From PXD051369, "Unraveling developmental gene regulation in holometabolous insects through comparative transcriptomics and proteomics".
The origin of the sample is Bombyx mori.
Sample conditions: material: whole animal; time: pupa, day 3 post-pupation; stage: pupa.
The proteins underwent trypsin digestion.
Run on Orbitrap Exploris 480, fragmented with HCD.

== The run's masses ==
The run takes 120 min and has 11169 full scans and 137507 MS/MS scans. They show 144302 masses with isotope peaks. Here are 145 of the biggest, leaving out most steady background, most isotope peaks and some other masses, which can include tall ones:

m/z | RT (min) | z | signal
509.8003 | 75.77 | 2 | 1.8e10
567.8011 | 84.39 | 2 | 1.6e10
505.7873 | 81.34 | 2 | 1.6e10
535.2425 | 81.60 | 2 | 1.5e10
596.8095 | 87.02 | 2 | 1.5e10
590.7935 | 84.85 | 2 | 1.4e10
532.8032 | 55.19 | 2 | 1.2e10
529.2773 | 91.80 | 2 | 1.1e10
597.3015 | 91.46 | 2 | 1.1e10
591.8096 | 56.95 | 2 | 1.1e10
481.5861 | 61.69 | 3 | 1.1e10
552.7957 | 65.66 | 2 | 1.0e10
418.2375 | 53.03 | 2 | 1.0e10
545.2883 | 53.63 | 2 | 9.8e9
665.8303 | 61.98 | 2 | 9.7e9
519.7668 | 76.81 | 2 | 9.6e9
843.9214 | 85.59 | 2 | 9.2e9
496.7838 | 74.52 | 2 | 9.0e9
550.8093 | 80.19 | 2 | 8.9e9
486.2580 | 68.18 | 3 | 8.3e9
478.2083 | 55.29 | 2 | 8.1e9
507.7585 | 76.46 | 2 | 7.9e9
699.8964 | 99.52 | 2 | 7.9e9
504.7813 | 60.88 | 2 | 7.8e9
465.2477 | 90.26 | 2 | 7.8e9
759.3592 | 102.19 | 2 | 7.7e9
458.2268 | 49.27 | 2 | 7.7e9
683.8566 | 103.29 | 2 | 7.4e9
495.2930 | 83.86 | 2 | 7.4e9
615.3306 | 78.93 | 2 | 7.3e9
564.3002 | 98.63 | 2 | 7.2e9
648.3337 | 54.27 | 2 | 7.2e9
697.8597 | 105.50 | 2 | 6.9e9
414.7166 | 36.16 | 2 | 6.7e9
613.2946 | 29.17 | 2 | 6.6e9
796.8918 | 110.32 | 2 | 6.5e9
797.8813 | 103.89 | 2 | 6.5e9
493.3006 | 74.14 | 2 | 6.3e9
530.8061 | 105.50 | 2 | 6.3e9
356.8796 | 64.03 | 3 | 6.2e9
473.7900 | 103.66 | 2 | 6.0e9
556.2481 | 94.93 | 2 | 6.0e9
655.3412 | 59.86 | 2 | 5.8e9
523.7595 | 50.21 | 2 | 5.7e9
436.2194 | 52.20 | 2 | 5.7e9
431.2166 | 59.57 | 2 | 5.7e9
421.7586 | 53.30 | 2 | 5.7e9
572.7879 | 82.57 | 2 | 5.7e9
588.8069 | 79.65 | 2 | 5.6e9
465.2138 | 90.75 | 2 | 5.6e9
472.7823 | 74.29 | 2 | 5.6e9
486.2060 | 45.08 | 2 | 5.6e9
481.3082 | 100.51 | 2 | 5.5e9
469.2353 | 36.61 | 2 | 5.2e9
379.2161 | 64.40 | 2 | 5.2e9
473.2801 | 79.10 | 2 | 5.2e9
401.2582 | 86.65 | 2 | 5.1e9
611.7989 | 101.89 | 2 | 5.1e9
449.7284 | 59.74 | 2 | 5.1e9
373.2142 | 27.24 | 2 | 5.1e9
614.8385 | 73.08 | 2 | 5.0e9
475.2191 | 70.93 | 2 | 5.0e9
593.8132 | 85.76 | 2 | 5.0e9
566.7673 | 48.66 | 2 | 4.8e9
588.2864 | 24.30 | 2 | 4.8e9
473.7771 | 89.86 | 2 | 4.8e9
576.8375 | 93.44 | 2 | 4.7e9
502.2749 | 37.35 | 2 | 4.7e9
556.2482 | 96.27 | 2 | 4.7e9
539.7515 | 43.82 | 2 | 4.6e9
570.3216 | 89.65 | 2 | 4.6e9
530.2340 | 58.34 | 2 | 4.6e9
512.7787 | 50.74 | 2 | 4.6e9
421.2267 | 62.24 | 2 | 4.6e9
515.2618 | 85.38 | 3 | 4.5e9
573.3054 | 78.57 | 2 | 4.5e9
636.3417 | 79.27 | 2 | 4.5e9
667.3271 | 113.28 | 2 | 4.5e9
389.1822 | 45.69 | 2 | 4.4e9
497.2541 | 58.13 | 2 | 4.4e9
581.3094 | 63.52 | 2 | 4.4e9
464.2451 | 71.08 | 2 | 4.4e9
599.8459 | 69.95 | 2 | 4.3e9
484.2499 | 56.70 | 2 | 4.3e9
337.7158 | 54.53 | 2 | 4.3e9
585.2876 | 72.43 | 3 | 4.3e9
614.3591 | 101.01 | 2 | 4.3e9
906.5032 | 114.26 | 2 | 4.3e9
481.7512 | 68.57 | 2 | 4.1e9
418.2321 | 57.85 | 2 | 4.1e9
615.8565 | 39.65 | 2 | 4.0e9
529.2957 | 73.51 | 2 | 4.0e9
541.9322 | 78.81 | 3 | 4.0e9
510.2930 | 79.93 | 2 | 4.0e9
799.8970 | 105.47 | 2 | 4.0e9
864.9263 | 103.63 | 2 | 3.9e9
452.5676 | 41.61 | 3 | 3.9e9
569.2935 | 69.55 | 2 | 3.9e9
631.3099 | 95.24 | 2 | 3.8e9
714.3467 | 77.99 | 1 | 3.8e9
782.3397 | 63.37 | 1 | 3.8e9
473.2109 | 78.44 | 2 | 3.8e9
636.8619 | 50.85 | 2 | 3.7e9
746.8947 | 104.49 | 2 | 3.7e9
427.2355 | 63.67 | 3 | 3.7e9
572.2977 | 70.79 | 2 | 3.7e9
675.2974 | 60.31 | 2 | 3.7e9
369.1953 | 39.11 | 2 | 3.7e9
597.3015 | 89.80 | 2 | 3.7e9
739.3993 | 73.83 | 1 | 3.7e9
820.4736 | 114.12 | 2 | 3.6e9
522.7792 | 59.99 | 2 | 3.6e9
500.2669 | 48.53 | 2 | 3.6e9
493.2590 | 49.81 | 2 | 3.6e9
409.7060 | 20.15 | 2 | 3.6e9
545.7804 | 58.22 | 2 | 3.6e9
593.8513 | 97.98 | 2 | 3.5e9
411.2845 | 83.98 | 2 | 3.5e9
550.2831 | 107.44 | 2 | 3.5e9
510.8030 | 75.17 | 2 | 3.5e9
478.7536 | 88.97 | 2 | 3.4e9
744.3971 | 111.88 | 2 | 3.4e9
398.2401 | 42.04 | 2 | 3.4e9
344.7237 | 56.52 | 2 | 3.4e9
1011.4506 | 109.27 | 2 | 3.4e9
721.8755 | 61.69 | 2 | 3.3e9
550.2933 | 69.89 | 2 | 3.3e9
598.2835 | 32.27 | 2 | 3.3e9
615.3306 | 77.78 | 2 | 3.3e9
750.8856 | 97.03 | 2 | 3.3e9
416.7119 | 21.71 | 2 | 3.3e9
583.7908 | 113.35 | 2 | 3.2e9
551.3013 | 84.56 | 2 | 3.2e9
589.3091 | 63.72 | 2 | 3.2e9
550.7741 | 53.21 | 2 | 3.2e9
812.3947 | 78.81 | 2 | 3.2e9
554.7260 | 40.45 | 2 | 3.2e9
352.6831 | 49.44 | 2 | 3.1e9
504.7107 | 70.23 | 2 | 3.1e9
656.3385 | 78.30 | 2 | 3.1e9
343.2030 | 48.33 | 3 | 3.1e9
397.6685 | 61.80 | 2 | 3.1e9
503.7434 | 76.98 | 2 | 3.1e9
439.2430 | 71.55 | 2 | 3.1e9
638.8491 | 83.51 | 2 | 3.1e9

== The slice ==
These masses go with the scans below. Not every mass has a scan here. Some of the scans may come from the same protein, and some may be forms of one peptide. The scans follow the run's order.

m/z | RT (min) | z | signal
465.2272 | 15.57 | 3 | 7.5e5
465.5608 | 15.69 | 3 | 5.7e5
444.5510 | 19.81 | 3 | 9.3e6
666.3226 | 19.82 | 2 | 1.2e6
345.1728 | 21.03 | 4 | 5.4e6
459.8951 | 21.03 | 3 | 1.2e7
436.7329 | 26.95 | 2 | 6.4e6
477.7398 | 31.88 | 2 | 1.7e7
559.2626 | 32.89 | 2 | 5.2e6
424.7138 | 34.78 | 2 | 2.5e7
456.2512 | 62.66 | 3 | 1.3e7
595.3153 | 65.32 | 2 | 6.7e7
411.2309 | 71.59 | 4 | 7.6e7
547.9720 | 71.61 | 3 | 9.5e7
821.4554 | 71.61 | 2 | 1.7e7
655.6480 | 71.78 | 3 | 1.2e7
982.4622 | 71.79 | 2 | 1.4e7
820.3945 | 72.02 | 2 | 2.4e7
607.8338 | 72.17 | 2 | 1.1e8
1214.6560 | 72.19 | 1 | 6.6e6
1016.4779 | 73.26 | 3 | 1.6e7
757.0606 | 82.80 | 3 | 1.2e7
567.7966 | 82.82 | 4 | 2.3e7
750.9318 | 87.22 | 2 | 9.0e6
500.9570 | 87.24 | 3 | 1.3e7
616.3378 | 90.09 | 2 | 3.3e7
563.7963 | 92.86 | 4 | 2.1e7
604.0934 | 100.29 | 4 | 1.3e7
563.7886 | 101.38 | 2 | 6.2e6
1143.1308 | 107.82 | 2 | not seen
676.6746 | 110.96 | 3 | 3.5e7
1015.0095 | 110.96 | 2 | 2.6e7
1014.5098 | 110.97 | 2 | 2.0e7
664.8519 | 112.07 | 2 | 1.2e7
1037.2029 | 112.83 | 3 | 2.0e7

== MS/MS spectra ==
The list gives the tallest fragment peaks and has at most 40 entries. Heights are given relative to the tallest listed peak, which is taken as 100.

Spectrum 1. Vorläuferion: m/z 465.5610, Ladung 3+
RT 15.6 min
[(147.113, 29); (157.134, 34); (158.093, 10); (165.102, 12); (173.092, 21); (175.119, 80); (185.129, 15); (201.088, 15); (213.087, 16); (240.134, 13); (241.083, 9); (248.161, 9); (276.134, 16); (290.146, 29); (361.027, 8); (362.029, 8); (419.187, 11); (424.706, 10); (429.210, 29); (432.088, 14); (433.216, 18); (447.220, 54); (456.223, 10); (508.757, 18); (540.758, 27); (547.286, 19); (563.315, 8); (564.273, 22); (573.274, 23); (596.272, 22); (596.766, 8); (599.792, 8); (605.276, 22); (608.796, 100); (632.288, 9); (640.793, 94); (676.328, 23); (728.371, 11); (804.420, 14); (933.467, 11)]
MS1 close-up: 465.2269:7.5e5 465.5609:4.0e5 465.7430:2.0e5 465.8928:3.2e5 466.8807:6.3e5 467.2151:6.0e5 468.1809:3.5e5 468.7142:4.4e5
Fragment assignments: y1 (175.119); y2 (290.146); y3 (419.187); y4 (547.286); y5 (676.328); y6 (804.420); y7 (933.467); y8(2+) (540.758); y9(2+) (605.276); y10(2+) (640.793); b2 (185.129); y1-17 (158.093); y8-64(2+) (508.757); y9-64(2+) (573.274); y9-18(2+) (596.272); y9-17(2+) (596.766); y10-64(2+) (608.796); y10-17(2+) (632.288); a2 (157.134); int AE-28 (173.092); int AE (201.088)
Candidate: IAEM(+15.99)EKEKEDR selected as M+1
Assignment confidence: very strong, 99%
Protein: K Homology domain-containing protein (A0A8R2QUL6)

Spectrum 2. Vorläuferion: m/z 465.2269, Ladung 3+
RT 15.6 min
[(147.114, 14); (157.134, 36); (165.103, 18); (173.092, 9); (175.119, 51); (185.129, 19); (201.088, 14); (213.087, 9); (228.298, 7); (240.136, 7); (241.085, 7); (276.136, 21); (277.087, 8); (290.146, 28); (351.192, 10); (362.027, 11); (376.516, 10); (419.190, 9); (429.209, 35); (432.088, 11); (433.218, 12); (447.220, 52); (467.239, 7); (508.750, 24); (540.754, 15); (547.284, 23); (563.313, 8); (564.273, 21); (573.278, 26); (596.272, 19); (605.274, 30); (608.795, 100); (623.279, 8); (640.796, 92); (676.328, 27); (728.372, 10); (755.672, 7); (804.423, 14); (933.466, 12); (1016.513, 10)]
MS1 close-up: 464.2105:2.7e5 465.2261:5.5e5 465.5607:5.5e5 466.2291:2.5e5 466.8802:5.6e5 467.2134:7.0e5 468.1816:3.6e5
Fragment assignments: y1 (175.119); y2 (290.146); y3 (419.190); y4 (547.284); y5 (676.328); y6 (804.423); y7 (933.466); y7(2+) (467.239); y8(2+) (540.754); y9(2+) (605.274); y10(2+) (640.796); b2 (185.129); y9-64(2+) (573.278); y9-18(2+) (596.272); y10-64(2+) (608.795); a2 (157.134); int AE-28 (173.092); int AE (201.088); int EM(+15.99) (277.087)
Candidate: IAEM(+15.99)EKEKEDR
Assignment confidence: very strong, 99%
Protein: K Homology domain-containing protein (A0A8R2QUL6)

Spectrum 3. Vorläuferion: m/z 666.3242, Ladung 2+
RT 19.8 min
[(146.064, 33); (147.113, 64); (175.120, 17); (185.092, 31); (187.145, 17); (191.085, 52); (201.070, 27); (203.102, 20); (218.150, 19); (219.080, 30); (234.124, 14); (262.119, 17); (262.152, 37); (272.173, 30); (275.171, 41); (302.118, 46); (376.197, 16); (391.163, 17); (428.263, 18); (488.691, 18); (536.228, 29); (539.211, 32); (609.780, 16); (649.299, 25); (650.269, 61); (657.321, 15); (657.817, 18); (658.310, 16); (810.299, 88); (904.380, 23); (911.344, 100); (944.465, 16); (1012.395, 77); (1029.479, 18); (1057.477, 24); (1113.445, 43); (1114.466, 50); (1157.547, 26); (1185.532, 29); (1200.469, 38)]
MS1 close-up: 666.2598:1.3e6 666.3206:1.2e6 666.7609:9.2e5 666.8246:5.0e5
Fragment assignments: y1 (147.113); y2 (218.150); y3 (275.171); y8 (904.380); y11(2+) (609.780); b4 (428.263); b9 (1057.477); b11 (1185.532); a2 (187.145); a9 (1029.479); parent-18(2+) (657.321); parent-18(2+) isotope (657.817)
Candidate: ITGRPENC(+57.02)EGAK
Assignment confidence: strong, 90%
Protein: K Homology domain-containing protein (A0A8R2QUL6)
Likely co-fragmented peptide: MSTTTC(+57.02)NC(+57.02)NSR [z=2] - y1 (175.120); b2 (219.080); y2 (262.152); y4 (536.228); y5 (650.269); y6 (810.299); y7 (911.344); y8 (1012.395); y9 (1113.445); y10 (1200.469)

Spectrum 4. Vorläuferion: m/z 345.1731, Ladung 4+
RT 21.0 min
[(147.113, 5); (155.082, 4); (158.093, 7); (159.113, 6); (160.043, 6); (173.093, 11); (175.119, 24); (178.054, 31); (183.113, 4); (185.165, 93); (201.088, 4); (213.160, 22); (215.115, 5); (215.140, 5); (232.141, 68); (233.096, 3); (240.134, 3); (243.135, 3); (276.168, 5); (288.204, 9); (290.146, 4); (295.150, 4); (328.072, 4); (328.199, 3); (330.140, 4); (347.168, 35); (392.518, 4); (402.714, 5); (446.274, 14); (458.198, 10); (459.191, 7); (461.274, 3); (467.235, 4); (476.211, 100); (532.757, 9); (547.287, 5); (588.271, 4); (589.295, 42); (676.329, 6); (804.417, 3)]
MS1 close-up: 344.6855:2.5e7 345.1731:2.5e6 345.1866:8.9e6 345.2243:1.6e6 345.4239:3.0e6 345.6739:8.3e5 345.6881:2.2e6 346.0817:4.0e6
Relative to scan 2, this peptide measures about 16.00 Da lighter. Recurring here: scan 2's y1, y2, y4, y5, y6 and y7(2+). Shifted by that mass, divided by the ion's charge: scan 2's y8(2+) to 532.757.
Fragment assignments: y1 (175.119); y2 (290.146); y4 (547.287); y5 (676.329); y6 (804.417); y6(2+) (402.714); y7(2+) (467.235); y8(2+) (532.757); y1-17 (158.093); y9-18(2+) (588.271)
Candidate: IAEMEKEKEDR
Assignment confidence: strong, 90%
Protein: K Homology domain-containing protein (A0A8R2QUL6)

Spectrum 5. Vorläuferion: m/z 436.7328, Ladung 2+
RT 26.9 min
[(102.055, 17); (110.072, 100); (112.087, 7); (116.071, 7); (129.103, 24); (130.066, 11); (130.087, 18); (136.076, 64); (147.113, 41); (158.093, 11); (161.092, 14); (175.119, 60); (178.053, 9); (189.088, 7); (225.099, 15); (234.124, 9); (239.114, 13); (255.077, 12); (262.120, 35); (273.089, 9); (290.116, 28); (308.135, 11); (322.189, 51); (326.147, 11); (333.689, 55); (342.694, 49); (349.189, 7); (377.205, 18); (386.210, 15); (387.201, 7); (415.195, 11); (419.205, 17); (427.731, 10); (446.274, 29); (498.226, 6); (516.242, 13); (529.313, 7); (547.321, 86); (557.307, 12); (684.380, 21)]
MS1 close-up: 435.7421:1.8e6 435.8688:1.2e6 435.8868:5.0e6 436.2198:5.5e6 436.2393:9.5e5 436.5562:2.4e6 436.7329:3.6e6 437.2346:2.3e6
Fragment assignments: y1 (175.119); y4 (446.274); y5 (547.321); y6 (684.380); y6(2+) (342.694); y7(2+) (386.210); b2 (189.088); b3 (326.147); y1-17 (158.093); y5-18 (529.313); y6-18(2+) (333.689); y7-18(2+) (377.205); b3-18 (308.135); a2 (161.092); parent-18(2+) (427.731); int SH (225.099); int HT (239.114); Imm-H (110.072); Imm-R-17 (112.087)
Candidate: TSHTATVR
Assignment confidence: very strong, 99%
Protein: K Homology domain-containing protein (A0A8R2QUL6)

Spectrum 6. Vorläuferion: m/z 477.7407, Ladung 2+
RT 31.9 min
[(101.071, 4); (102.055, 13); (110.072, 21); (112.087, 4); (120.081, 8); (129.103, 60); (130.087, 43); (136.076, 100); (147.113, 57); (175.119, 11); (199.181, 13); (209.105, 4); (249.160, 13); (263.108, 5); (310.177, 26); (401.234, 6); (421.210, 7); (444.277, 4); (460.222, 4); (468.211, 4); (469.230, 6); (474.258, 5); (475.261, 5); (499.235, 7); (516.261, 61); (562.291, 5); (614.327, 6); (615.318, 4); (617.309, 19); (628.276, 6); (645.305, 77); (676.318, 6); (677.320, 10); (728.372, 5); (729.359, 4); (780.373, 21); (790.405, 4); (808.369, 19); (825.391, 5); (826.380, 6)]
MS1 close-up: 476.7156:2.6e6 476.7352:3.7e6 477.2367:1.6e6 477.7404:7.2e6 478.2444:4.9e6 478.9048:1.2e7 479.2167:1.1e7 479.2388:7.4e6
Fragment assignments: y1 (147.113); y2 (310.177); b3 (401.234); b4 (516.261); b5 (645.305); b6 (808.369); y1-18 (129.103); y1-17 (130.087); y3-18 (421.210); b4-17 (499.235); b5-17 (628.276); a5 (617.309); a6 (780.373); parent-17(2+) (469.230); Imm-E (102.055); Imm-R-17 (112.087); Imm-Y (136.076)
Candidate: RIMDEYK
Assignment confidence: very strong, 99%
Protein: K Homology domain-containing protein (A0A8R2QUL6)

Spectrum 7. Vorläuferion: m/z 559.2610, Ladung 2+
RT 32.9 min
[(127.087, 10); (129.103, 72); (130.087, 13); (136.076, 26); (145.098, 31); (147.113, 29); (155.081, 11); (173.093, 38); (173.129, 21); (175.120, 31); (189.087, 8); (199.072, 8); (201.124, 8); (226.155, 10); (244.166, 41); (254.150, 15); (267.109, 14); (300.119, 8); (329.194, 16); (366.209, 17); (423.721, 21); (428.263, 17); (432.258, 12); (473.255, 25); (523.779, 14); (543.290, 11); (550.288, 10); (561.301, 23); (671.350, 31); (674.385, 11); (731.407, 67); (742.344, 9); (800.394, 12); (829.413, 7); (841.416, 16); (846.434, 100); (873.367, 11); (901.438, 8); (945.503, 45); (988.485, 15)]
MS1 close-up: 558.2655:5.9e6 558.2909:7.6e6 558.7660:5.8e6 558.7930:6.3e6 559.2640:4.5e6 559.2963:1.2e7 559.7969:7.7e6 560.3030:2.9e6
Fragment assignments: y1 (175.120); y3 (329.194); y4 (428.263); y5 (543.290); y7 (671.350); y8 (800.394); y9 (901.438); b2-18 (199.072); b3-18 (300.119); a2 (189.087)
Candidate: DTTEGADVPGR
Assignment confidence: very strong, 99%
Protein: K Homology domain-containing protein (A0A8R2QUL6)
Likely co-fragmented peptide: ATVDGLEKER [z=2] - b2 (173.093); y3 (432.258); y4 (561.301); y5 (674.385); y6 (731.407); y7 (846.434); y8 (945.503)

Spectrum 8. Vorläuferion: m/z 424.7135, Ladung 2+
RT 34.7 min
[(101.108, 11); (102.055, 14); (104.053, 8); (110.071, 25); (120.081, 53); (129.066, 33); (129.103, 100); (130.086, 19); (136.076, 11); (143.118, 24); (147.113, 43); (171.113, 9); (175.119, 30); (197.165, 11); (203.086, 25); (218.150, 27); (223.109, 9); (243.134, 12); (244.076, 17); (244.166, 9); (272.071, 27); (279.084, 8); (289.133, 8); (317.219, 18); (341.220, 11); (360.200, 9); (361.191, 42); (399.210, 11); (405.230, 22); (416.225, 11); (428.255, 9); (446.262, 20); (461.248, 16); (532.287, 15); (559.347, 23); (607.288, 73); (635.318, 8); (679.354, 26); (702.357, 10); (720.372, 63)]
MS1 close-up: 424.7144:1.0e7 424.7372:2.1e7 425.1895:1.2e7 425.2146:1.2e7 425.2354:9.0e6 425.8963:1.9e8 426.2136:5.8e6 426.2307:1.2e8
Fragment assignments: y1 (147.113); y2 (218.150); y3 (317.219); y4 (446.262); y5 (559.347); y1-18 (129.103); y1-17 (130.086); y4-18 (428.255); y6-17 (702.357); b2-18 (272.071); a1 (102.055); Imm-K (101.108)
Candidate: EC(+57.02)IEVAK
Assignment confidence: very strong, 99%
Protein: K Homology domain-containing protein (A0A8R2QUL6)

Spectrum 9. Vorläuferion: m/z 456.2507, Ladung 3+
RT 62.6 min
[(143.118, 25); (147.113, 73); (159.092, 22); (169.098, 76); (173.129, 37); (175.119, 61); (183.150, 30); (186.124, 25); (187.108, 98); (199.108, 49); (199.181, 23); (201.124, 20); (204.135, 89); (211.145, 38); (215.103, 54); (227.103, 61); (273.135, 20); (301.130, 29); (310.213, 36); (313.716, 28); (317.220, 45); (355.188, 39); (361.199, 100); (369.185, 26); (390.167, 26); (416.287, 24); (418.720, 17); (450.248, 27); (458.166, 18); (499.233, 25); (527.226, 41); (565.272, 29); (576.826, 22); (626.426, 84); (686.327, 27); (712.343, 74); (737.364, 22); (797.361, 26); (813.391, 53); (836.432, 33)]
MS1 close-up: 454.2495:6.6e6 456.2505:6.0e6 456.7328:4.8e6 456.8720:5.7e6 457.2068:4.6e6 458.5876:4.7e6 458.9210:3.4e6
Fragment assignments: y1 (147.113); y2 (204.135); y3 (317.220); y4 (416.287); y6 (626.426); y6(2+) (313.716); y10(2+) (576.826); b2 (215.103); y2-18 (186.124); a2 (187.108); parent-18(3+) (450.248); int PLV (310.213); int PEY (390.167); int PEYH (527.226); int PEYHPL (737.364)
Candidate: VDPEYHPLVIGK
Assignment confidence: very strong, 99%
Protein: K Homology domain-containing protein (A0A8R2QUL6)

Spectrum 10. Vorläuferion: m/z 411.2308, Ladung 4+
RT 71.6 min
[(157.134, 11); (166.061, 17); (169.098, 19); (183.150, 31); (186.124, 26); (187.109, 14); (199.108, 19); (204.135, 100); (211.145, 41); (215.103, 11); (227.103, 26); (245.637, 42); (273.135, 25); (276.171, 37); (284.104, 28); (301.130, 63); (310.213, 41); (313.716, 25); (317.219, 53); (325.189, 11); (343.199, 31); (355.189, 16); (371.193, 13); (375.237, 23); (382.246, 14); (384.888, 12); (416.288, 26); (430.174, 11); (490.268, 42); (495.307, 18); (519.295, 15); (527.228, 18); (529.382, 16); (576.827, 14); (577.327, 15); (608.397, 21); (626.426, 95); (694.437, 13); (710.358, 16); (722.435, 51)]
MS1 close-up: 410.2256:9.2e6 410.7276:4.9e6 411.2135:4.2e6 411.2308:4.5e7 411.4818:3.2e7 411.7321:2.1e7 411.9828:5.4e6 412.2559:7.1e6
Relative to scan 9, the neutral mass is about 275.16 Da heavier. Shared peaks include that scan's y2, y3, y4, y6, y6(2+) and y10(2+). Moved by the same mass: scan 9's b2 to 490.268 (b4 here).
Fragment assignments: y2 (204.135); y3 (317.219); y4 (416.288); y6 (626.426); y6(2+) (313.716); y7(2+) (382.246); y10(2+) (576.827); y10(3+) (384.888); b2 (276.171); b3 (375.237); b4 (490.268); b4(2+) (245.637); y2-18 (186.124); y2-17 (187.109); y9-18(2+) (519.295); int PL-28 (183.150); int PE-28 (199.108); int PL (211.145); int VD (215.103); int PE (227.103); int YH-28 (273.135); int YH (301.130); int PLV (310.213); int KVD (343.199); int EYH (430.174); int PEYH (527.228); y10(2+) isotope (577.327)
Candidate: FKVDPEYHPLVIGK
Assignment confidence: very strong, 99%
Protein: K Homology domain-containing protein (A0A8R2QUL6)

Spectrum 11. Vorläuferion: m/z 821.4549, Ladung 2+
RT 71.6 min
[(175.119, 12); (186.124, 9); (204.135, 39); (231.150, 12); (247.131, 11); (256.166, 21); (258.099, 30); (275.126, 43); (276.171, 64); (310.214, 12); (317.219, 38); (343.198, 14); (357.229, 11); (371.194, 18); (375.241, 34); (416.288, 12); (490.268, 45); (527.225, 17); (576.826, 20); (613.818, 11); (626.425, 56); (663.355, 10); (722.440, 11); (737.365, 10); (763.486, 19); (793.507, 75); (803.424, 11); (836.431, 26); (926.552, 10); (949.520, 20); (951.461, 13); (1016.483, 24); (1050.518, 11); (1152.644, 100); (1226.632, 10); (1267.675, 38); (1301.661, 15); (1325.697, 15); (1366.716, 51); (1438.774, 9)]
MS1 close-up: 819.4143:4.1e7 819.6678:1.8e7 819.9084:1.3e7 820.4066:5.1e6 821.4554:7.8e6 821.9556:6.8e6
The same neutral mass as scan 10, in a different charge state and at about the same time. Shared peaks include that scan's b2, b3, b4, y2, y3, y4, y6 and y10(2+).
Fragment assignments: y2 (204.135); y3 (317.219); y4 (416.288); y6 (626.425); y7 (763.486); y8 (926.552); y10 (1152.644); y10(2+) (576.826); y11 (1267.675); b2 (276.171); b3 (375.241); b4 (490.268); b8 (1016.483); b10 (1226.632); b10(2+) (613.818); b11 (1325.697); b11(2+) (663.355); b12 (1438.774); y2-18 (186.124); b3-18 (357.229); int PLV (310.214); int KVD (343.198); int PEYH (527.225); int PEYHPL (737.365)
Candidate: FKVDPEYHPLVIGK
Assignment confidence: very strong, 99%
Protein: K Homology domain-containing protein (A0A8R2QUL6)

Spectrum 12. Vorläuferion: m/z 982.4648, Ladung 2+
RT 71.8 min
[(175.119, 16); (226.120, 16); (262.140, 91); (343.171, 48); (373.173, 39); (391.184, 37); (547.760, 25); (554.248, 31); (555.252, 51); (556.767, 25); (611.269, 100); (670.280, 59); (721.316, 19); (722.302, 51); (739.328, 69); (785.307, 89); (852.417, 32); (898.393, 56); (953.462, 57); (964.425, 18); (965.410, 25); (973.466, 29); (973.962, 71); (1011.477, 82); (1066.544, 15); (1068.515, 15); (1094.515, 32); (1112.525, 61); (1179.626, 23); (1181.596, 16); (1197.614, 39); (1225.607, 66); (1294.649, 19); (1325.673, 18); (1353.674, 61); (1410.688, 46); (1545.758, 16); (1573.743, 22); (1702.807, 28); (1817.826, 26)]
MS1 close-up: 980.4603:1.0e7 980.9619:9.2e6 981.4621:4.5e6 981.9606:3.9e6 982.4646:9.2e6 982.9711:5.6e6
Fragment assignments: y2 (262.140); y3 (391.184); y4 (554.248); y5 (611.269); y6 (739.328); y7 (852.417); y8 (953.462); y9 (1066.544); y10 (1179.626); y11 (1294.649); b3 (343.171); b5 (555.252); b6 (670.280); b7 (785.307); b8 (898.393); b9 (1011.477); b10 (1112.525); b10(2+) (556.767); b11 (1225.607); b12 (1353.674); b13 (1410.688); b14 (1573.743); b15 (1702.807); b16 (1817.826); y3-18 (373.173); y6-18 (721.316); y6-17 (722.302); b10-18 (1094.515); b10-18(2+) (547.760); a11 (1197.614); a12 (1325.673); a14 (1545.758); parent-18(2+) (973.466); parent-17(2+) (973.962)
Candidate: RGEPDDDIITIQGYEDK
Assignment confidence: very strong, 99%
Protein: K Homology domain-containing protein (A0A8R2QUL6)

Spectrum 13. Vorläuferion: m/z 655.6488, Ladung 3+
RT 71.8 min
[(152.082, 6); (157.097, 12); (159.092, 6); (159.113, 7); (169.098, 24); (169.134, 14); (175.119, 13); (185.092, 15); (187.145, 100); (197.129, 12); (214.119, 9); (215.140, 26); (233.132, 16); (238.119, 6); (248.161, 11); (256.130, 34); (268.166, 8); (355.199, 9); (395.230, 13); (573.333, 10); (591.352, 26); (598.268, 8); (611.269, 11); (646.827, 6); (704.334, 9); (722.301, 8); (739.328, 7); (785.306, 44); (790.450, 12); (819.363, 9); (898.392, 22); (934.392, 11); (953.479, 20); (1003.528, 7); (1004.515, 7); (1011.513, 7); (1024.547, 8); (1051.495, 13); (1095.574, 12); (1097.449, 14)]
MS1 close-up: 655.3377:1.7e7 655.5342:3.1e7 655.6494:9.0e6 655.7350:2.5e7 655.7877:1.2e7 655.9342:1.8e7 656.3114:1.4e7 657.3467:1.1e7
Fragment assignments: y5 (611.269); y6 (739.328); b7 (785.306); b8 (898.392); y6-17 (722.301)
Candidate: RGEPDDDIITIQGYEDK selected as M+1
Assignment confidence: strong, 90%
Protein: K Homology domain-containing protein (A0A8R2QUL6)

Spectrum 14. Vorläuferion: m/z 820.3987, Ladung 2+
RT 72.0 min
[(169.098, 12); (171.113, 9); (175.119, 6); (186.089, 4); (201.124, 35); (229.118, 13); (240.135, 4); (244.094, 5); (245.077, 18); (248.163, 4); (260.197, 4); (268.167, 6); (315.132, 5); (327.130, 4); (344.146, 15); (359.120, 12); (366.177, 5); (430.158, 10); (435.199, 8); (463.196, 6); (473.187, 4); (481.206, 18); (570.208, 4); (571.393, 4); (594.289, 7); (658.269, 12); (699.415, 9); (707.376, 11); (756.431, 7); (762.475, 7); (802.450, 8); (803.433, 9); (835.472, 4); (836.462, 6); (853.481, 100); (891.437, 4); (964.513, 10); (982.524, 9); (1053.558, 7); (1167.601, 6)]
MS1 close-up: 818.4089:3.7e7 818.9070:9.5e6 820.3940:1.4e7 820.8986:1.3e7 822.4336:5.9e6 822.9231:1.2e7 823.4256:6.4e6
Fragment assignments: y2 (260.197); y7 (756.431); y8 (853.481); y9 (982.524); y10 (1053.558); y11 (1167.601); b2 (229.118); b3 (344.146); b4 (473.187); b6 (658.269); y8-18 (835.472); y9-18 (964.513); b5-17 (570.208); a2 (201.124); int NA (186.089); int EN (244.094); int DE (245.077); int ENA (315.132); int PND (327.130); int DEN (359.120); int PGPN (366.177); int DENA (430.158); int PGPND (481.206); int PGPNDI (594.289)
Candidate: DIDENAEPGPNDIIK
Assignment confidence: very strong, 99%
Protein: K Homology domain-containing protein (A0A8R2QUL6)

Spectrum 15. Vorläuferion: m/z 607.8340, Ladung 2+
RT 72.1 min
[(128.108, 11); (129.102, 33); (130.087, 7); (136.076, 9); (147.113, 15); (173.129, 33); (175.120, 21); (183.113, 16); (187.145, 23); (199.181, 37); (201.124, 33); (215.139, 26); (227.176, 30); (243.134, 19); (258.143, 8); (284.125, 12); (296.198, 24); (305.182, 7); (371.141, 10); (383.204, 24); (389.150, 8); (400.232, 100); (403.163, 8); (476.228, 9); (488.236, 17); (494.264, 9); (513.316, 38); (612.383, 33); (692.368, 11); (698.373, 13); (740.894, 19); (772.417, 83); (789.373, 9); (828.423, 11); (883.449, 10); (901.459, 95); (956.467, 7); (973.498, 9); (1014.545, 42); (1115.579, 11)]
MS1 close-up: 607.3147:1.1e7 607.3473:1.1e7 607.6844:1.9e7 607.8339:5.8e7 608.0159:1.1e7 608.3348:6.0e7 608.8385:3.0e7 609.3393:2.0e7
Fragment assignments: y1 (175.120); y3 (400.232); y4 (513.316); y5 (612.383); y6 (772.417); y7 (901.459); y8 (1014.545); b2 (201.124); y3-17 (383.204); y7-18 (883.449); b2-18 (183.113); b3-18 (296.198); a2 (173.129); int TI-28 (187.145); int TI (215.139); int IE (243.134); int EC(+57.02)V-18 (371.141); int EC(+57.02)V (389.150); int IEC(+57.02) (403.163)
Candidate: VTIEC(+57.02)VIPQR
Assignment confidence: very strong, 99%
Protein: K Homology domain-containing protein (A0A8R2QUL6)

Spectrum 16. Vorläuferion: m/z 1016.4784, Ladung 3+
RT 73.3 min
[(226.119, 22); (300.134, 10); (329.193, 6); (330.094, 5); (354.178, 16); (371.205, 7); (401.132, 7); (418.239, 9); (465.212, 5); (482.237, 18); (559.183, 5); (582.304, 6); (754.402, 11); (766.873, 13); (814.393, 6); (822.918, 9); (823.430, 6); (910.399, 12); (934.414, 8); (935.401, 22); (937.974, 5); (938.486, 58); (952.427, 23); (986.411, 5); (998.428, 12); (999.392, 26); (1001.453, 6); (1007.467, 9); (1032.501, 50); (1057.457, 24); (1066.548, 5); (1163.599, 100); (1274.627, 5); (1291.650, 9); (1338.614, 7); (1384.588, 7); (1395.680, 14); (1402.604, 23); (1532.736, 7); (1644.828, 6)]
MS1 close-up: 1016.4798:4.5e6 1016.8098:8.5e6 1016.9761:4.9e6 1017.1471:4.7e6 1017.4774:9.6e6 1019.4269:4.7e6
Fragment assignments: y3 (329.193); y7 (754.402); y9 (938.486); y10 (1066.548); y11 (1163.599); y11(2+) (582.304); y12 (1291.650); y16 (1644.828); y16(2+) (822.918); b9 (910.399); b10 (1057.457); b13 (1402.604); y8-18 (823.430); y12-17 (1274.627); y16-17(2+) (814.393); b13-18 (1384.588); int QP (226.119); int QQP (354.178); int QQPQ (482.237)
Candidate: APDTASTHEFPTM(+15.99)PGAQQPQPSPAAWGPR selected as M+1
Assignment confidence: strong, 85%
Other possibilities: APDTASTHEFP(+15.99)TMPGAQQPQPSPAAWGPR selected as M+1 (very weak, 5%)
The fragments leave the site open.
Protein: K Homology domain-containing protein (A0A8R2QUL6)

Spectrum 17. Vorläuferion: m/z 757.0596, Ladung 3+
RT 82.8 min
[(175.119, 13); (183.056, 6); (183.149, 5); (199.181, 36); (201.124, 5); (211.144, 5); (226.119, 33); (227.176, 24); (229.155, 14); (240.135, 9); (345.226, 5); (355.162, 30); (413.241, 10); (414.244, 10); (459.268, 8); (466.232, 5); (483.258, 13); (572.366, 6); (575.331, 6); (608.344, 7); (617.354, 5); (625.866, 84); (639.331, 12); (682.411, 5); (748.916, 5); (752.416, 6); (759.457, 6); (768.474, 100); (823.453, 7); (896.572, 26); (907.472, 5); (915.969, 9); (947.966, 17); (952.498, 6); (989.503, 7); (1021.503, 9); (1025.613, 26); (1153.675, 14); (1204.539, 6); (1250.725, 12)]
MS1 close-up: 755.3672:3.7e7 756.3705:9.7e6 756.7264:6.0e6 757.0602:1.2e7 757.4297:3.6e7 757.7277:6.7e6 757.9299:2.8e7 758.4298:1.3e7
Fragment assignments: y1 (175.119); y5 (639.331); y6 (752.416); y7 (823.453); y8 (952.498); y16(2+) (947.966); y17(2+) (1021.503); b2 (227.176); y5-64 (575.331); y7-64 (759.457); y16-64(2+) (915.969); y17-64(2+) (989.503); a2 (199.181)
Candidate: IIFPTEKDEDKEAIFIM(+15.99)GR selected as M+1
Assignment confidence: strong, 90%
Protein: K Homology domain-containing protein (A0A8R2QUL6)

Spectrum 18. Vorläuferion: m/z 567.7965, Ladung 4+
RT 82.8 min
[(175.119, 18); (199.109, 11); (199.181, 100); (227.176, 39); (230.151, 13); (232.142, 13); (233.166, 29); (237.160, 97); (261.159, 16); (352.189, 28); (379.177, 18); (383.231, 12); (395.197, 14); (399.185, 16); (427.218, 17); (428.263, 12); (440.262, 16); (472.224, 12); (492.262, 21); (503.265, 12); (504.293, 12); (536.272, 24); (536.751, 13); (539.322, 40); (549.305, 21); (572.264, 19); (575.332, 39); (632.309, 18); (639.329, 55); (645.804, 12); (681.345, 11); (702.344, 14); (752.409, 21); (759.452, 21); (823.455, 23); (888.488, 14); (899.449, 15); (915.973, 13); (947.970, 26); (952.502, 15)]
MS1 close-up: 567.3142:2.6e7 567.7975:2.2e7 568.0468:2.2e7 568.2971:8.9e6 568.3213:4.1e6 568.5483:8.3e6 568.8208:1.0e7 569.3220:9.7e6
Fragment assignments: y1 (175.119); y2 (232.142); y3 (379.177); y4 (492.262); y5 (639.329); y6 (752.409); y7 (823.455); y8 (952.502); y15(2+) (899.449); y16(2+) (947.970); y16(3+) (632.309); y17(3+) (681.345); b2 (227.176); y4-64 (428.263); y5-64 (575.332); y7-64 (759.452); y16-64(2+) (915.973); a2 (199.181); int PT (199.109); int IF-28 (233.166); int IF (261.159)
Candidate: IIFPTEKDEDKEAIFIM(+15.99)GR
Assignment confidence: very strong, 99%
Protein: K Homology domain-containing protein (A0A8R2QUL6)

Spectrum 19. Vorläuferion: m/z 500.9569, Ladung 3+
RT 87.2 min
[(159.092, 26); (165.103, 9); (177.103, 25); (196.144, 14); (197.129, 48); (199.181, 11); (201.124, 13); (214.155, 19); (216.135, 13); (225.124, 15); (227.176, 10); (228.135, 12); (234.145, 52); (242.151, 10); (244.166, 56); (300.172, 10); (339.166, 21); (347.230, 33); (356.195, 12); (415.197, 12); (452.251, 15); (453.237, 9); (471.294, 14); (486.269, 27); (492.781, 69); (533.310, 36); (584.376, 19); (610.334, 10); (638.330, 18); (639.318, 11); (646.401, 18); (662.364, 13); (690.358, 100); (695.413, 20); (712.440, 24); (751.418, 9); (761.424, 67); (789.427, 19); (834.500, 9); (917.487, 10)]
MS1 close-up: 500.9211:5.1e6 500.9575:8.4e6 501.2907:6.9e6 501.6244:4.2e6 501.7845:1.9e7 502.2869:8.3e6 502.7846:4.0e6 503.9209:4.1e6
Fragment assignments: y2 (244.166); y4 (471.294); y5 (584.376); y6 (712.440); b4 (486.269); b6 (690.358); b7 (789.427); b8 (917.487); y6-17 (695.413); a6 (662.364); int QIN (356.195)
Candidate: IRTDFGVQINLPK
Assignment confidence: very strong, 99%
Protein: K Homology domain-containing protein (A0A8R2QUL6)

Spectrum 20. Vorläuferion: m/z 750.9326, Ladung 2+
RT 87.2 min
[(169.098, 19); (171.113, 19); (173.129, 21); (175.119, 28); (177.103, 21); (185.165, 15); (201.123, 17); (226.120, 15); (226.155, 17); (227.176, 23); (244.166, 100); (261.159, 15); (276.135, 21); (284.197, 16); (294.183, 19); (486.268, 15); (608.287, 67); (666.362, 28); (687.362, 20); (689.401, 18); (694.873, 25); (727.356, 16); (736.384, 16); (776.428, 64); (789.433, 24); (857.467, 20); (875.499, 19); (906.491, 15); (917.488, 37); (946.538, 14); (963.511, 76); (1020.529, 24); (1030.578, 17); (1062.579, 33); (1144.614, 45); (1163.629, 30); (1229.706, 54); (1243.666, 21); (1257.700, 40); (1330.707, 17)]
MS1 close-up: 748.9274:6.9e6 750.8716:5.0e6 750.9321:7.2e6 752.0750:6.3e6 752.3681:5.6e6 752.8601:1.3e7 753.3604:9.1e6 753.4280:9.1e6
The same neutral mass as scan 19, in a different charge state and at about the same time. The peaks in common include that scan's b4, b7, b8 and y2.
Fragment assignments: y2 (244.166); b4 (486.268); b7 (789.433); b8 (917.488); b9 (1030.578); b10 (1144.614); b11 (1257.700); y2-18 (226.155); a11 (1229.706)
Candidate: IRTDFGVQINLPK
Assignment confidence: very strong, 99%
Protein: K Homology domain-containing protein (A0A8R2QUL6)

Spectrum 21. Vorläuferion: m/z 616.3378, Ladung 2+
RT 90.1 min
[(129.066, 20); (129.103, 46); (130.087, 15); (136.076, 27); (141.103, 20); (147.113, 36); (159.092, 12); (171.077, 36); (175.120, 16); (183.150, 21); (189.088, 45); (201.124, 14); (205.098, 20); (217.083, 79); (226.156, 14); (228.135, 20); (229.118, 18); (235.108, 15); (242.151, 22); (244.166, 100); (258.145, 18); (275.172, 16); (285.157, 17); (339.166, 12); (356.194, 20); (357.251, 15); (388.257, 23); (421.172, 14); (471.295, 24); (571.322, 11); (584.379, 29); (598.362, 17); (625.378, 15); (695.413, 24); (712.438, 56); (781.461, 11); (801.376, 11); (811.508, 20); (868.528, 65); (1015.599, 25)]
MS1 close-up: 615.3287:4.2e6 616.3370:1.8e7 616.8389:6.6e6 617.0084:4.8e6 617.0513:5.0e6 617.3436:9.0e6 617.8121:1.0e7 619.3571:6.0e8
Compared with scan 19, this peptide measures about 269.19 Da lighter. Shared peaks include scan 19's y2, y4, y5 and y6. Shifted by that mass: scan 19's b4 to 217.083 (b2 here), b6 to 421.172 (b4 here).
Fragment assignments: y1 (147.113); y2 (244.166); y3 (357.251); y4 (471.295); y5 (584.379); y6 (712.438); y7 (811.508); y8 (868.528); y9 (1015.599); b2 (217.083); b4 (421.172); y1-18 (129.103); y1-17 (130.087); y2-18 (226.156); y6-17 (695.413); a2 (189.088); int FG (205.098); int VQ (228.135); int QI (242.151); int GVQ (285.157); int QIN (356.194)
Candidate: TDFGVQINLPK
Assignment confidence: very strong, 99%
Protein: K Homology domain-containing protein (A0A8R2QUL6)

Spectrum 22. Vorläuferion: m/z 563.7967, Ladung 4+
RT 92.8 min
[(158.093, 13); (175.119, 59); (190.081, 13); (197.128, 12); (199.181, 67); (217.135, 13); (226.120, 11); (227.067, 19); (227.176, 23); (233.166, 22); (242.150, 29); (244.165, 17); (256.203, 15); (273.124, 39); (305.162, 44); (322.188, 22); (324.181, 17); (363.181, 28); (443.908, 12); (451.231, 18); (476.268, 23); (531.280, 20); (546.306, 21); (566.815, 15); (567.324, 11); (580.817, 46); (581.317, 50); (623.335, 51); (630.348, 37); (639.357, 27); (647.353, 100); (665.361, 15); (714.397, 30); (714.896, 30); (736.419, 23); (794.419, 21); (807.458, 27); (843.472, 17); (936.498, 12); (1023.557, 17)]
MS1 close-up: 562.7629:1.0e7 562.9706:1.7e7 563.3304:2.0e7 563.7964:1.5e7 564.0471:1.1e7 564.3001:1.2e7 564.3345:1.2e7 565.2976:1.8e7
Compared with scan 18, this peptide measures about 16.00 Da lighter. Recurring here: that scan's b2 and y1. Moved by the same mass: that scan's y3 to 363.181, y4 to 476.268, y5 to 623.335, y6 to 736.419, y7 to 807.458.
Fragment assignments: y1 (175.119); y3 (363.181); y4 (476.268); y5 (623.335); y6 (736.419); y7 (807.458); y8 (936.498); b2 (227.176); y1-17 (158.093); a2 (199.181)
Candidate: IIFPTEKDEDKEAIFIMGR
Assignment confidence: strong, 90%
Protein: K Homology domain-containing protein (A0A8R2QUL6)

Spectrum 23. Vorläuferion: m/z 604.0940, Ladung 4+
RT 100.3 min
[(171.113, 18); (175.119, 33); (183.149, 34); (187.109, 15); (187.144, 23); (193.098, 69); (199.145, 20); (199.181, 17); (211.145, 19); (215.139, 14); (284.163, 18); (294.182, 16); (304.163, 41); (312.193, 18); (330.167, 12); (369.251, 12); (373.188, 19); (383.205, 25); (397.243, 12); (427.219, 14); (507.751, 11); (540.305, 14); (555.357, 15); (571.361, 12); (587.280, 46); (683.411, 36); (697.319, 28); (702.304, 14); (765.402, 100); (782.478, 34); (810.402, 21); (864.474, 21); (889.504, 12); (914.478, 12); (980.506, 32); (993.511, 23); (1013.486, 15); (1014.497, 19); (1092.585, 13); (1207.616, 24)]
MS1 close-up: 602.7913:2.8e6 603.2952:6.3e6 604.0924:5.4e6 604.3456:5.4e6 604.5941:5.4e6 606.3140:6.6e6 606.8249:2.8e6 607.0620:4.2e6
Fragment assignments: y1 (175.119); y6 (765.402); y6(2+) (383.205); y7 (864.474); y8 (993.511); y9 (1092.585); y10 (1207.616); b5 (555.357); b6 (683.411); b7 (782.478); int PIT-18 (294.182); int PIT (312.193); int TID (330.167); int PITID (540.305)
Candidate: KALLEQVPITIDVEVPNELHR
Assignment confidence: strong, 90%
Protein: K Homology domain-containing protein (A0A8R2QUL6)

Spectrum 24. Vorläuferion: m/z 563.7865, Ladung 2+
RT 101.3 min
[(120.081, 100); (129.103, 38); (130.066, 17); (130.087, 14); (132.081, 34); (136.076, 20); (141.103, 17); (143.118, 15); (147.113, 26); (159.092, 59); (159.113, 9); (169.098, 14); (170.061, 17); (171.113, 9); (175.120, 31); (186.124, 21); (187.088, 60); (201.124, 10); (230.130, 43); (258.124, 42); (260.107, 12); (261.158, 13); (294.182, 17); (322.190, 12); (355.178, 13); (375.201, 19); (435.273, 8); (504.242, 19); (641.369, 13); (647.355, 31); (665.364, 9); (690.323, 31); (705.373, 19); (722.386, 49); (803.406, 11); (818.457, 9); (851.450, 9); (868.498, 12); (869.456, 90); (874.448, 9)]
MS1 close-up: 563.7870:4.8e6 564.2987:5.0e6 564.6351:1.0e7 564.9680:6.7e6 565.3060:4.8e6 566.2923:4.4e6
Fragment assignments: y1 (175.120); y2 (322.190); y3 (435.273); y5 (665.364); y6 (722.386); y7 (869.456); b2 (258.124); y5-18 (647.355); y7-18 (851.450); a2 (230.130); Imm-F (120.081); Imm-W (159.092)
Candidate: AWFGTEIFR
Assignment confidence: strong, 95%
Protein: ubiquitinyl hydrolase 1 (A0A8R2QZ33)

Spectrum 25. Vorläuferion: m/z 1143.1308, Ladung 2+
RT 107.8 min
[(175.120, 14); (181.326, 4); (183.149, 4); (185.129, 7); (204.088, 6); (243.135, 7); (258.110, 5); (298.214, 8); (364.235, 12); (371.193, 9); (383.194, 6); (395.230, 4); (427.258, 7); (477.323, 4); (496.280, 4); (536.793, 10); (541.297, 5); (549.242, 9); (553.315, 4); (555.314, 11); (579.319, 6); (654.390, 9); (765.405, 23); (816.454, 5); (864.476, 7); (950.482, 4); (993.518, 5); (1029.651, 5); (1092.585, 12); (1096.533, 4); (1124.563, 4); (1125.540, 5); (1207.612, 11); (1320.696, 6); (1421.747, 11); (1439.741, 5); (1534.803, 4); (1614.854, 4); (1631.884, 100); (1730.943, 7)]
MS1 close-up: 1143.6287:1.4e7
Against scan 23, this peptide measures about 128.10 Da lighter. Recurring here: that scan's y1, y6, y7, y8, y9 and y10. Shifted by that mass: that scan's b5 to 427.258 (b4 here), b6 to 555.314 (b5 here), b7 to 654.390 (b6 here).
Fragment assignments: y1 (175.120); y6 (765.405); y7 (864.476); y8 (993.518); y9 (1092.585); y10 (1207.612); y11 (1320.696); y12 (1421.747); y14 (1631.884); y15 (1730.943); b2 (185.129); b3 (298.214); b4 (427.258); b5 (555.314); b6 (654.390); y14-17 (1614.854); int LE (243.135); int EQ (258.110); int LEQ (371.193)
Candidate: ALLEQVPITIDVEVPNELHR
Assignment confidence: very strong, 99%
Protein: K Homology domain-containing protein (A0A8R2QUL6)

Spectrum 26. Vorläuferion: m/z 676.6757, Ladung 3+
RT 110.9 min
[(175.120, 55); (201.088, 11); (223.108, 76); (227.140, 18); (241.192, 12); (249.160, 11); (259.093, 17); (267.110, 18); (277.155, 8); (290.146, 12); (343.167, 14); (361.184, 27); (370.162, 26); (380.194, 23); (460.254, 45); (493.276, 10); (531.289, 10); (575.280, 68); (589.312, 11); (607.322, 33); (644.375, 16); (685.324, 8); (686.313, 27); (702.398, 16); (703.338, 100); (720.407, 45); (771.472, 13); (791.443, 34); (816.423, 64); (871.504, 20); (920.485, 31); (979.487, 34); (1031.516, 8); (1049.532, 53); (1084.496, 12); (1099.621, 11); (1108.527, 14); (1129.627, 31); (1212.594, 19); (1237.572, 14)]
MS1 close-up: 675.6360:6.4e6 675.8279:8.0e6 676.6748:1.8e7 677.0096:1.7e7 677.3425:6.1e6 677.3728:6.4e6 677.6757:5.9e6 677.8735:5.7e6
Fragment assignments: y1 (175.120); y2 (290.146); y3 (361.184); y4 (460.254); y5 (575.280); y6 (703.338); y7 (816.423); y8 (979.487); y9 (1108.527); y10 (1237.572); b2 (267.110); b3 (380.194); b4 (493.276); b5 (607.322); b6 (720.407); b7 (791.443); b8 (920.485); b9 (1049.532); b10 (1212.594); y6-18 (685.324); y6-17 (686.313); b5-18 (589.312); b6-18 (702.398); b9-18 (1031.516); int AE (201.088); int YL-28 (249.160); int EE (259.093); int YL (277.155)
Candidate: EHLLNLAEEYLQDVADR
Assignment confidence: very strong, 99%
Protein: K Homology domain-containing protein (A0A8R2QUL6)

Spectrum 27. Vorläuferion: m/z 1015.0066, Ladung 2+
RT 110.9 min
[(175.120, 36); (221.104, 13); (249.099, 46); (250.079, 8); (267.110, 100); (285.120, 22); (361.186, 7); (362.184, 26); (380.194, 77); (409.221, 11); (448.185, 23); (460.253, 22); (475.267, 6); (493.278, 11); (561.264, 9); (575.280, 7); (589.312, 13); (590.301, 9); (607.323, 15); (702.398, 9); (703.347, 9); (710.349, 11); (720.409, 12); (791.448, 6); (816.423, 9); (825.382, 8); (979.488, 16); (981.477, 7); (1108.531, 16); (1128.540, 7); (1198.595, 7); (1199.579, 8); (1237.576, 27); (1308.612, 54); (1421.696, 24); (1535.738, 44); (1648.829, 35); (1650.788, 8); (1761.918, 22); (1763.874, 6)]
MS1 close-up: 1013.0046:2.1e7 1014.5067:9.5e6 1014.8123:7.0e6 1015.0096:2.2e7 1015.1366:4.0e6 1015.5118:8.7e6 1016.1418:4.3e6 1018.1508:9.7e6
Fragment assignments: y1 (175.120); y3 (361.186); y4 (460.253); y5 (575.280); y7 (816.423); y8 (979.488); y9 (1108.531); y10 (1237.576); y11 (1308.612); y12 (1421.696); y13 (1535.738); y14 (1648.829); y15 (1761.918); b2 (267.110); b3 (380.194); b4 (493.278); b5 (607.323); b6 (720.409); b7 (791.448); b2-18 (249.099); b3-18 (362.184); b4-18 (475.267); b5-18 (589.312); b5-17 (590.301); b6-18 (702.398)
Candidate: EHLLNLAEEYLQDVADR selected as M+1
Assignment confidence: very strong, 99%
Protein: K Homology domain-containing protein (A0A8R2QUL6)

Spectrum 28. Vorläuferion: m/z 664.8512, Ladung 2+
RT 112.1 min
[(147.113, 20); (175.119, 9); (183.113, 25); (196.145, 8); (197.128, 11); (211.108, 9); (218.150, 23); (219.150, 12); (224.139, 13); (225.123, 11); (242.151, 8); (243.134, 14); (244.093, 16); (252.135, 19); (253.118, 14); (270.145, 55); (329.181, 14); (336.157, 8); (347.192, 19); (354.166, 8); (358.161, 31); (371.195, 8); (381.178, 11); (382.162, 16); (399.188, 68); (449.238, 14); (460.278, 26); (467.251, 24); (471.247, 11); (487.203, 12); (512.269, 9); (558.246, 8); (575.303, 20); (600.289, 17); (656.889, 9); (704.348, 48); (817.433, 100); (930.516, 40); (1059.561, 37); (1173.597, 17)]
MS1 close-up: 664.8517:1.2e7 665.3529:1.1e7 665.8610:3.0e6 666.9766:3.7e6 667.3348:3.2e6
Fragment assignments: y1 (147.113); y2 (218.150); y3 (347.192); y4 (460.278); y5 (575.303); y6 (704.348); y7 (817.433); y8 (930.516); y9 (1059.561); y10 (1173.597); b2 (270.145); b3 (399.188); b4 (512.269); y3-18 (329.181); b2-18 (252.135); b2-17 (253.118); b3-18 (381.178); b3-17 (382.162); a2 (242.151); a3 (371.195); int EI-18 (225.123); int EI (243.134); int NE (244.093); int IED (358.161); int IIED (471.247); int EDLE (487.203)
Candidate: (+42.01)-INEIIEDLEAK
Assignment confidence: very weak, 35%
Protein: K Homology domain-containing protein (A0A8R2QUL6), if the peptide is right

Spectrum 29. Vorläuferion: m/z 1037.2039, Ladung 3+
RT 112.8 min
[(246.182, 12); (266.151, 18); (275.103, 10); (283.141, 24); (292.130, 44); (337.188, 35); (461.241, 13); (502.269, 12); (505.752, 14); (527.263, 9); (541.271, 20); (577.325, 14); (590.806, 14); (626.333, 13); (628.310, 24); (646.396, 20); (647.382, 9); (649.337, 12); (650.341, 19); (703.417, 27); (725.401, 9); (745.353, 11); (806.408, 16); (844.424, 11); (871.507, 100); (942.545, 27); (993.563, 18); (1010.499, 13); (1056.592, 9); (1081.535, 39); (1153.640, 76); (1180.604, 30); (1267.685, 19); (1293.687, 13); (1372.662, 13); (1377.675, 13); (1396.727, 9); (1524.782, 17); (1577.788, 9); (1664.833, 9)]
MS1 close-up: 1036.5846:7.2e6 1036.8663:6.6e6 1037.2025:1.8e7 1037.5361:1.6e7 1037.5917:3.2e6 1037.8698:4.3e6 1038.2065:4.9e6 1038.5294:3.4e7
Fragment assignments: y2 (246.182); y6 (646.396); y7 (703.417); y9 (871.507); y10 (942.545); y11 (1056.592); y12 (1153.640); y12(2+) (577.325); y13 (1267.685); y14 (1396.727); y16 (1524.782); b2 (292.130); b6 (628.310); b14 (1372.662); b2-17 (275.103); int PPA (266.151); int PNA (283.141); int PPAA (337.188); int PAGPGF (527.263)
Candidate: YQPPAAPSLGDFGAVLGAENPNAPAGPGFVVK selected as M+1
Assignment confidence: strong, 90%
Protein: K Homology domain-containing protein (A0A8R2QUL6)

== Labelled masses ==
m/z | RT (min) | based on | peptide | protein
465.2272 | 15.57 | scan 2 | IAEM(+15.99)EKEKEDR | K Homology domain-containing protein (A0A8R2QUL6)
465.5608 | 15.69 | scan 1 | IAEM(+15.99)EKEKEDR selected as M+1 | K Homology domain-containing protein (A0A8R2QUL6)
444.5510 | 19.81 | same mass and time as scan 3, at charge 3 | ITGRPENC(+57.02)EGAK | K Homology domain-containing protein (A0A8R2QUL6)
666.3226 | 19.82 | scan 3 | ITGRPENC(+57.02)EGAK | K Homology domain-containing protein (A0A8R2QUL6)
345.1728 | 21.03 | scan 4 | IAEMEKEKEDR | K Homology domain-containing protein (A0A8R2QUL6)
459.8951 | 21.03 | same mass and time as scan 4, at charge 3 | IAEMEKEKEDR | K Homology domain-containing protein (A0A8R2QUL6)
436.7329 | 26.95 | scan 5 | TSHTATVR | K Homology domain-containing protein (A0A8R2QUL6)
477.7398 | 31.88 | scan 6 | RIMDEYK | K Homology domain-containing protein (A0A8R2QUL6)
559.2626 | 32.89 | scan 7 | DTTEGADVPGR | K Homology domain-containing protein (A0A8R2QUL6)
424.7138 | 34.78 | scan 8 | EC(+57.02)IEVAK | K Homology domain-containing protein (A0A8R2QUL6)
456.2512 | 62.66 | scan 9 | VDPEYHPLVIGK | K Homology domain-containing protein (A0A8R2QUL6)
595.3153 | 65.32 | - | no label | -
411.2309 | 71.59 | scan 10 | FKVDPEYHPLVIGK | K Homology domain-containing protein (A0A8R2QUL6)
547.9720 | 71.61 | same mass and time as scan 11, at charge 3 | FKVDPEYHPLVIGK | K Homology domain-containing protein (A0A8R2QUL6)
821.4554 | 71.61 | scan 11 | FKVDPEYHPLVIGK | K Homology domain-containing protein (A0A8R2QUL6)
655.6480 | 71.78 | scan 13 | RGEPDDDIITIQGYEDK selected as M+1 | K Homology domain-containing protein (A0A8R2QUL6)
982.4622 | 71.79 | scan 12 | RGEPDDDIITIQGYEDK | K Homology domain-containing protein (A0A8R2QUL6)
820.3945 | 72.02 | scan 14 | DIDENAEPGPNDIIK | K Homology domain-containing protein (A0A8R2QUL6)
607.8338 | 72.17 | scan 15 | VTIEC(+57.02)VIPQR | K Homology domain-containing protein (A0A8R2QUL6)
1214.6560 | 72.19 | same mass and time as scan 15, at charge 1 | VTIEC(+57.02)VIPQR | K Homology domain-containing protein (A0A8R2QUL6)
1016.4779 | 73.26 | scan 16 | APDTASTHEFPTM(+15.99)PGAQQPQPSPAAWGPR selected as M+1 (site uncertain) | K Homology domain-containing protein (A0A8R2QUL6)
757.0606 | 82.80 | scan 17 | IIFPTEKDEDKEAIFIM(+15.99)GR selected as M+1 | K Homology domain-containing protein (A0A8R2QUL6)
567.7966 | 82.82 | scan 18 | IIFPTEKDEDKEAIFIM(+15.99)GR | K Homology domain-containing protein (A0A8R2QUL6)
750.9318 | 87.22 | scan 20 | IRTDFGVQINLPK | K Homology domain-containing protein (A0A8R2QUL6)
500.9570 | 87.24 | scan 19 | IRTDFGVQINLPK | K Homology domain-containing protein (A0A8R2QUL6)
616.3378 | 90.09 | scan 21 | TDFGVQINLPK | K Homology domain-containing protein (A0A8R2QUL6)
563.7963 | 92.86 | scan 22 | IIFPTEKDEDKEAIFIMGR | K Homology domain-containing protein (A0A8R2QUL6)
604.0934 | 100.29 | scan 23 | KALLEQVPITIDVEVPNELHR | K Homology domain-containing protein (A0A8R2QUL6)
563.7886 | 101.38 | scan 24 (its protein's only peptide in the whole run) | AWFGTEIFR | ubiquitinyl hydrolase 1 (A0A8R2QZ33) (rests on one peptide)
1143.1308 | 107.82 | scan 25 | ALLEQVPITIDVEVPNELHR | K Homology domain-containing protein (A0A8R2QUL6)
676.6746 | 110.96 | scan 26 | EHLLNLAEEYLQDVADR | K Homology domain-containing protein (A0A8R2QUL6)
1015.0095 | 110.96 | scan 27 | EHLLNLAEEYLQDVADR selected as M+1 | K Homology domain-containing protein (A0A8R2QUL6)
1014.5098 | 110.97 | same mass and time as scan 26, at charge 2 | EHLLNLAEEYLQDVADR | K Homology domain-containing protein (A0A8R2QUL6)
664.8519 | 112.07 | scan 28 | (+42.01)-INEIIEDLEAK (only a guess) | K Homology domain-containing protein (A0A8R2QUL6), if the peptide is right
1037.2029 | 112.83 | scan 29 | YQPPAAPSLGDFGAVLGAENPNAPAGPGFVVK selected as M+1 | K Homology domain-containing protein (A0A8R2QUL6)

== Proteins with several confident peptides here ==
- Scans 1, 2, 3, 4, 5, 6, 7, 8, 9, 10, 11, 12, 13, 14, 15, 16, 17, 18, 19, 20, 21, 22, 23, 25, 26, 27 and 29: 19 peptides of K Homology domain-containing protein (A0A8R2QUL6). These scans cover residues 720-727, 755-773, 848-854, 868-877, 907-965, 1015-1025, 1034-1047, 1055-1084, 1127-1133, 1161-1209 and 1217-1245 of its 1246 residues. Scan 28 may belong here too.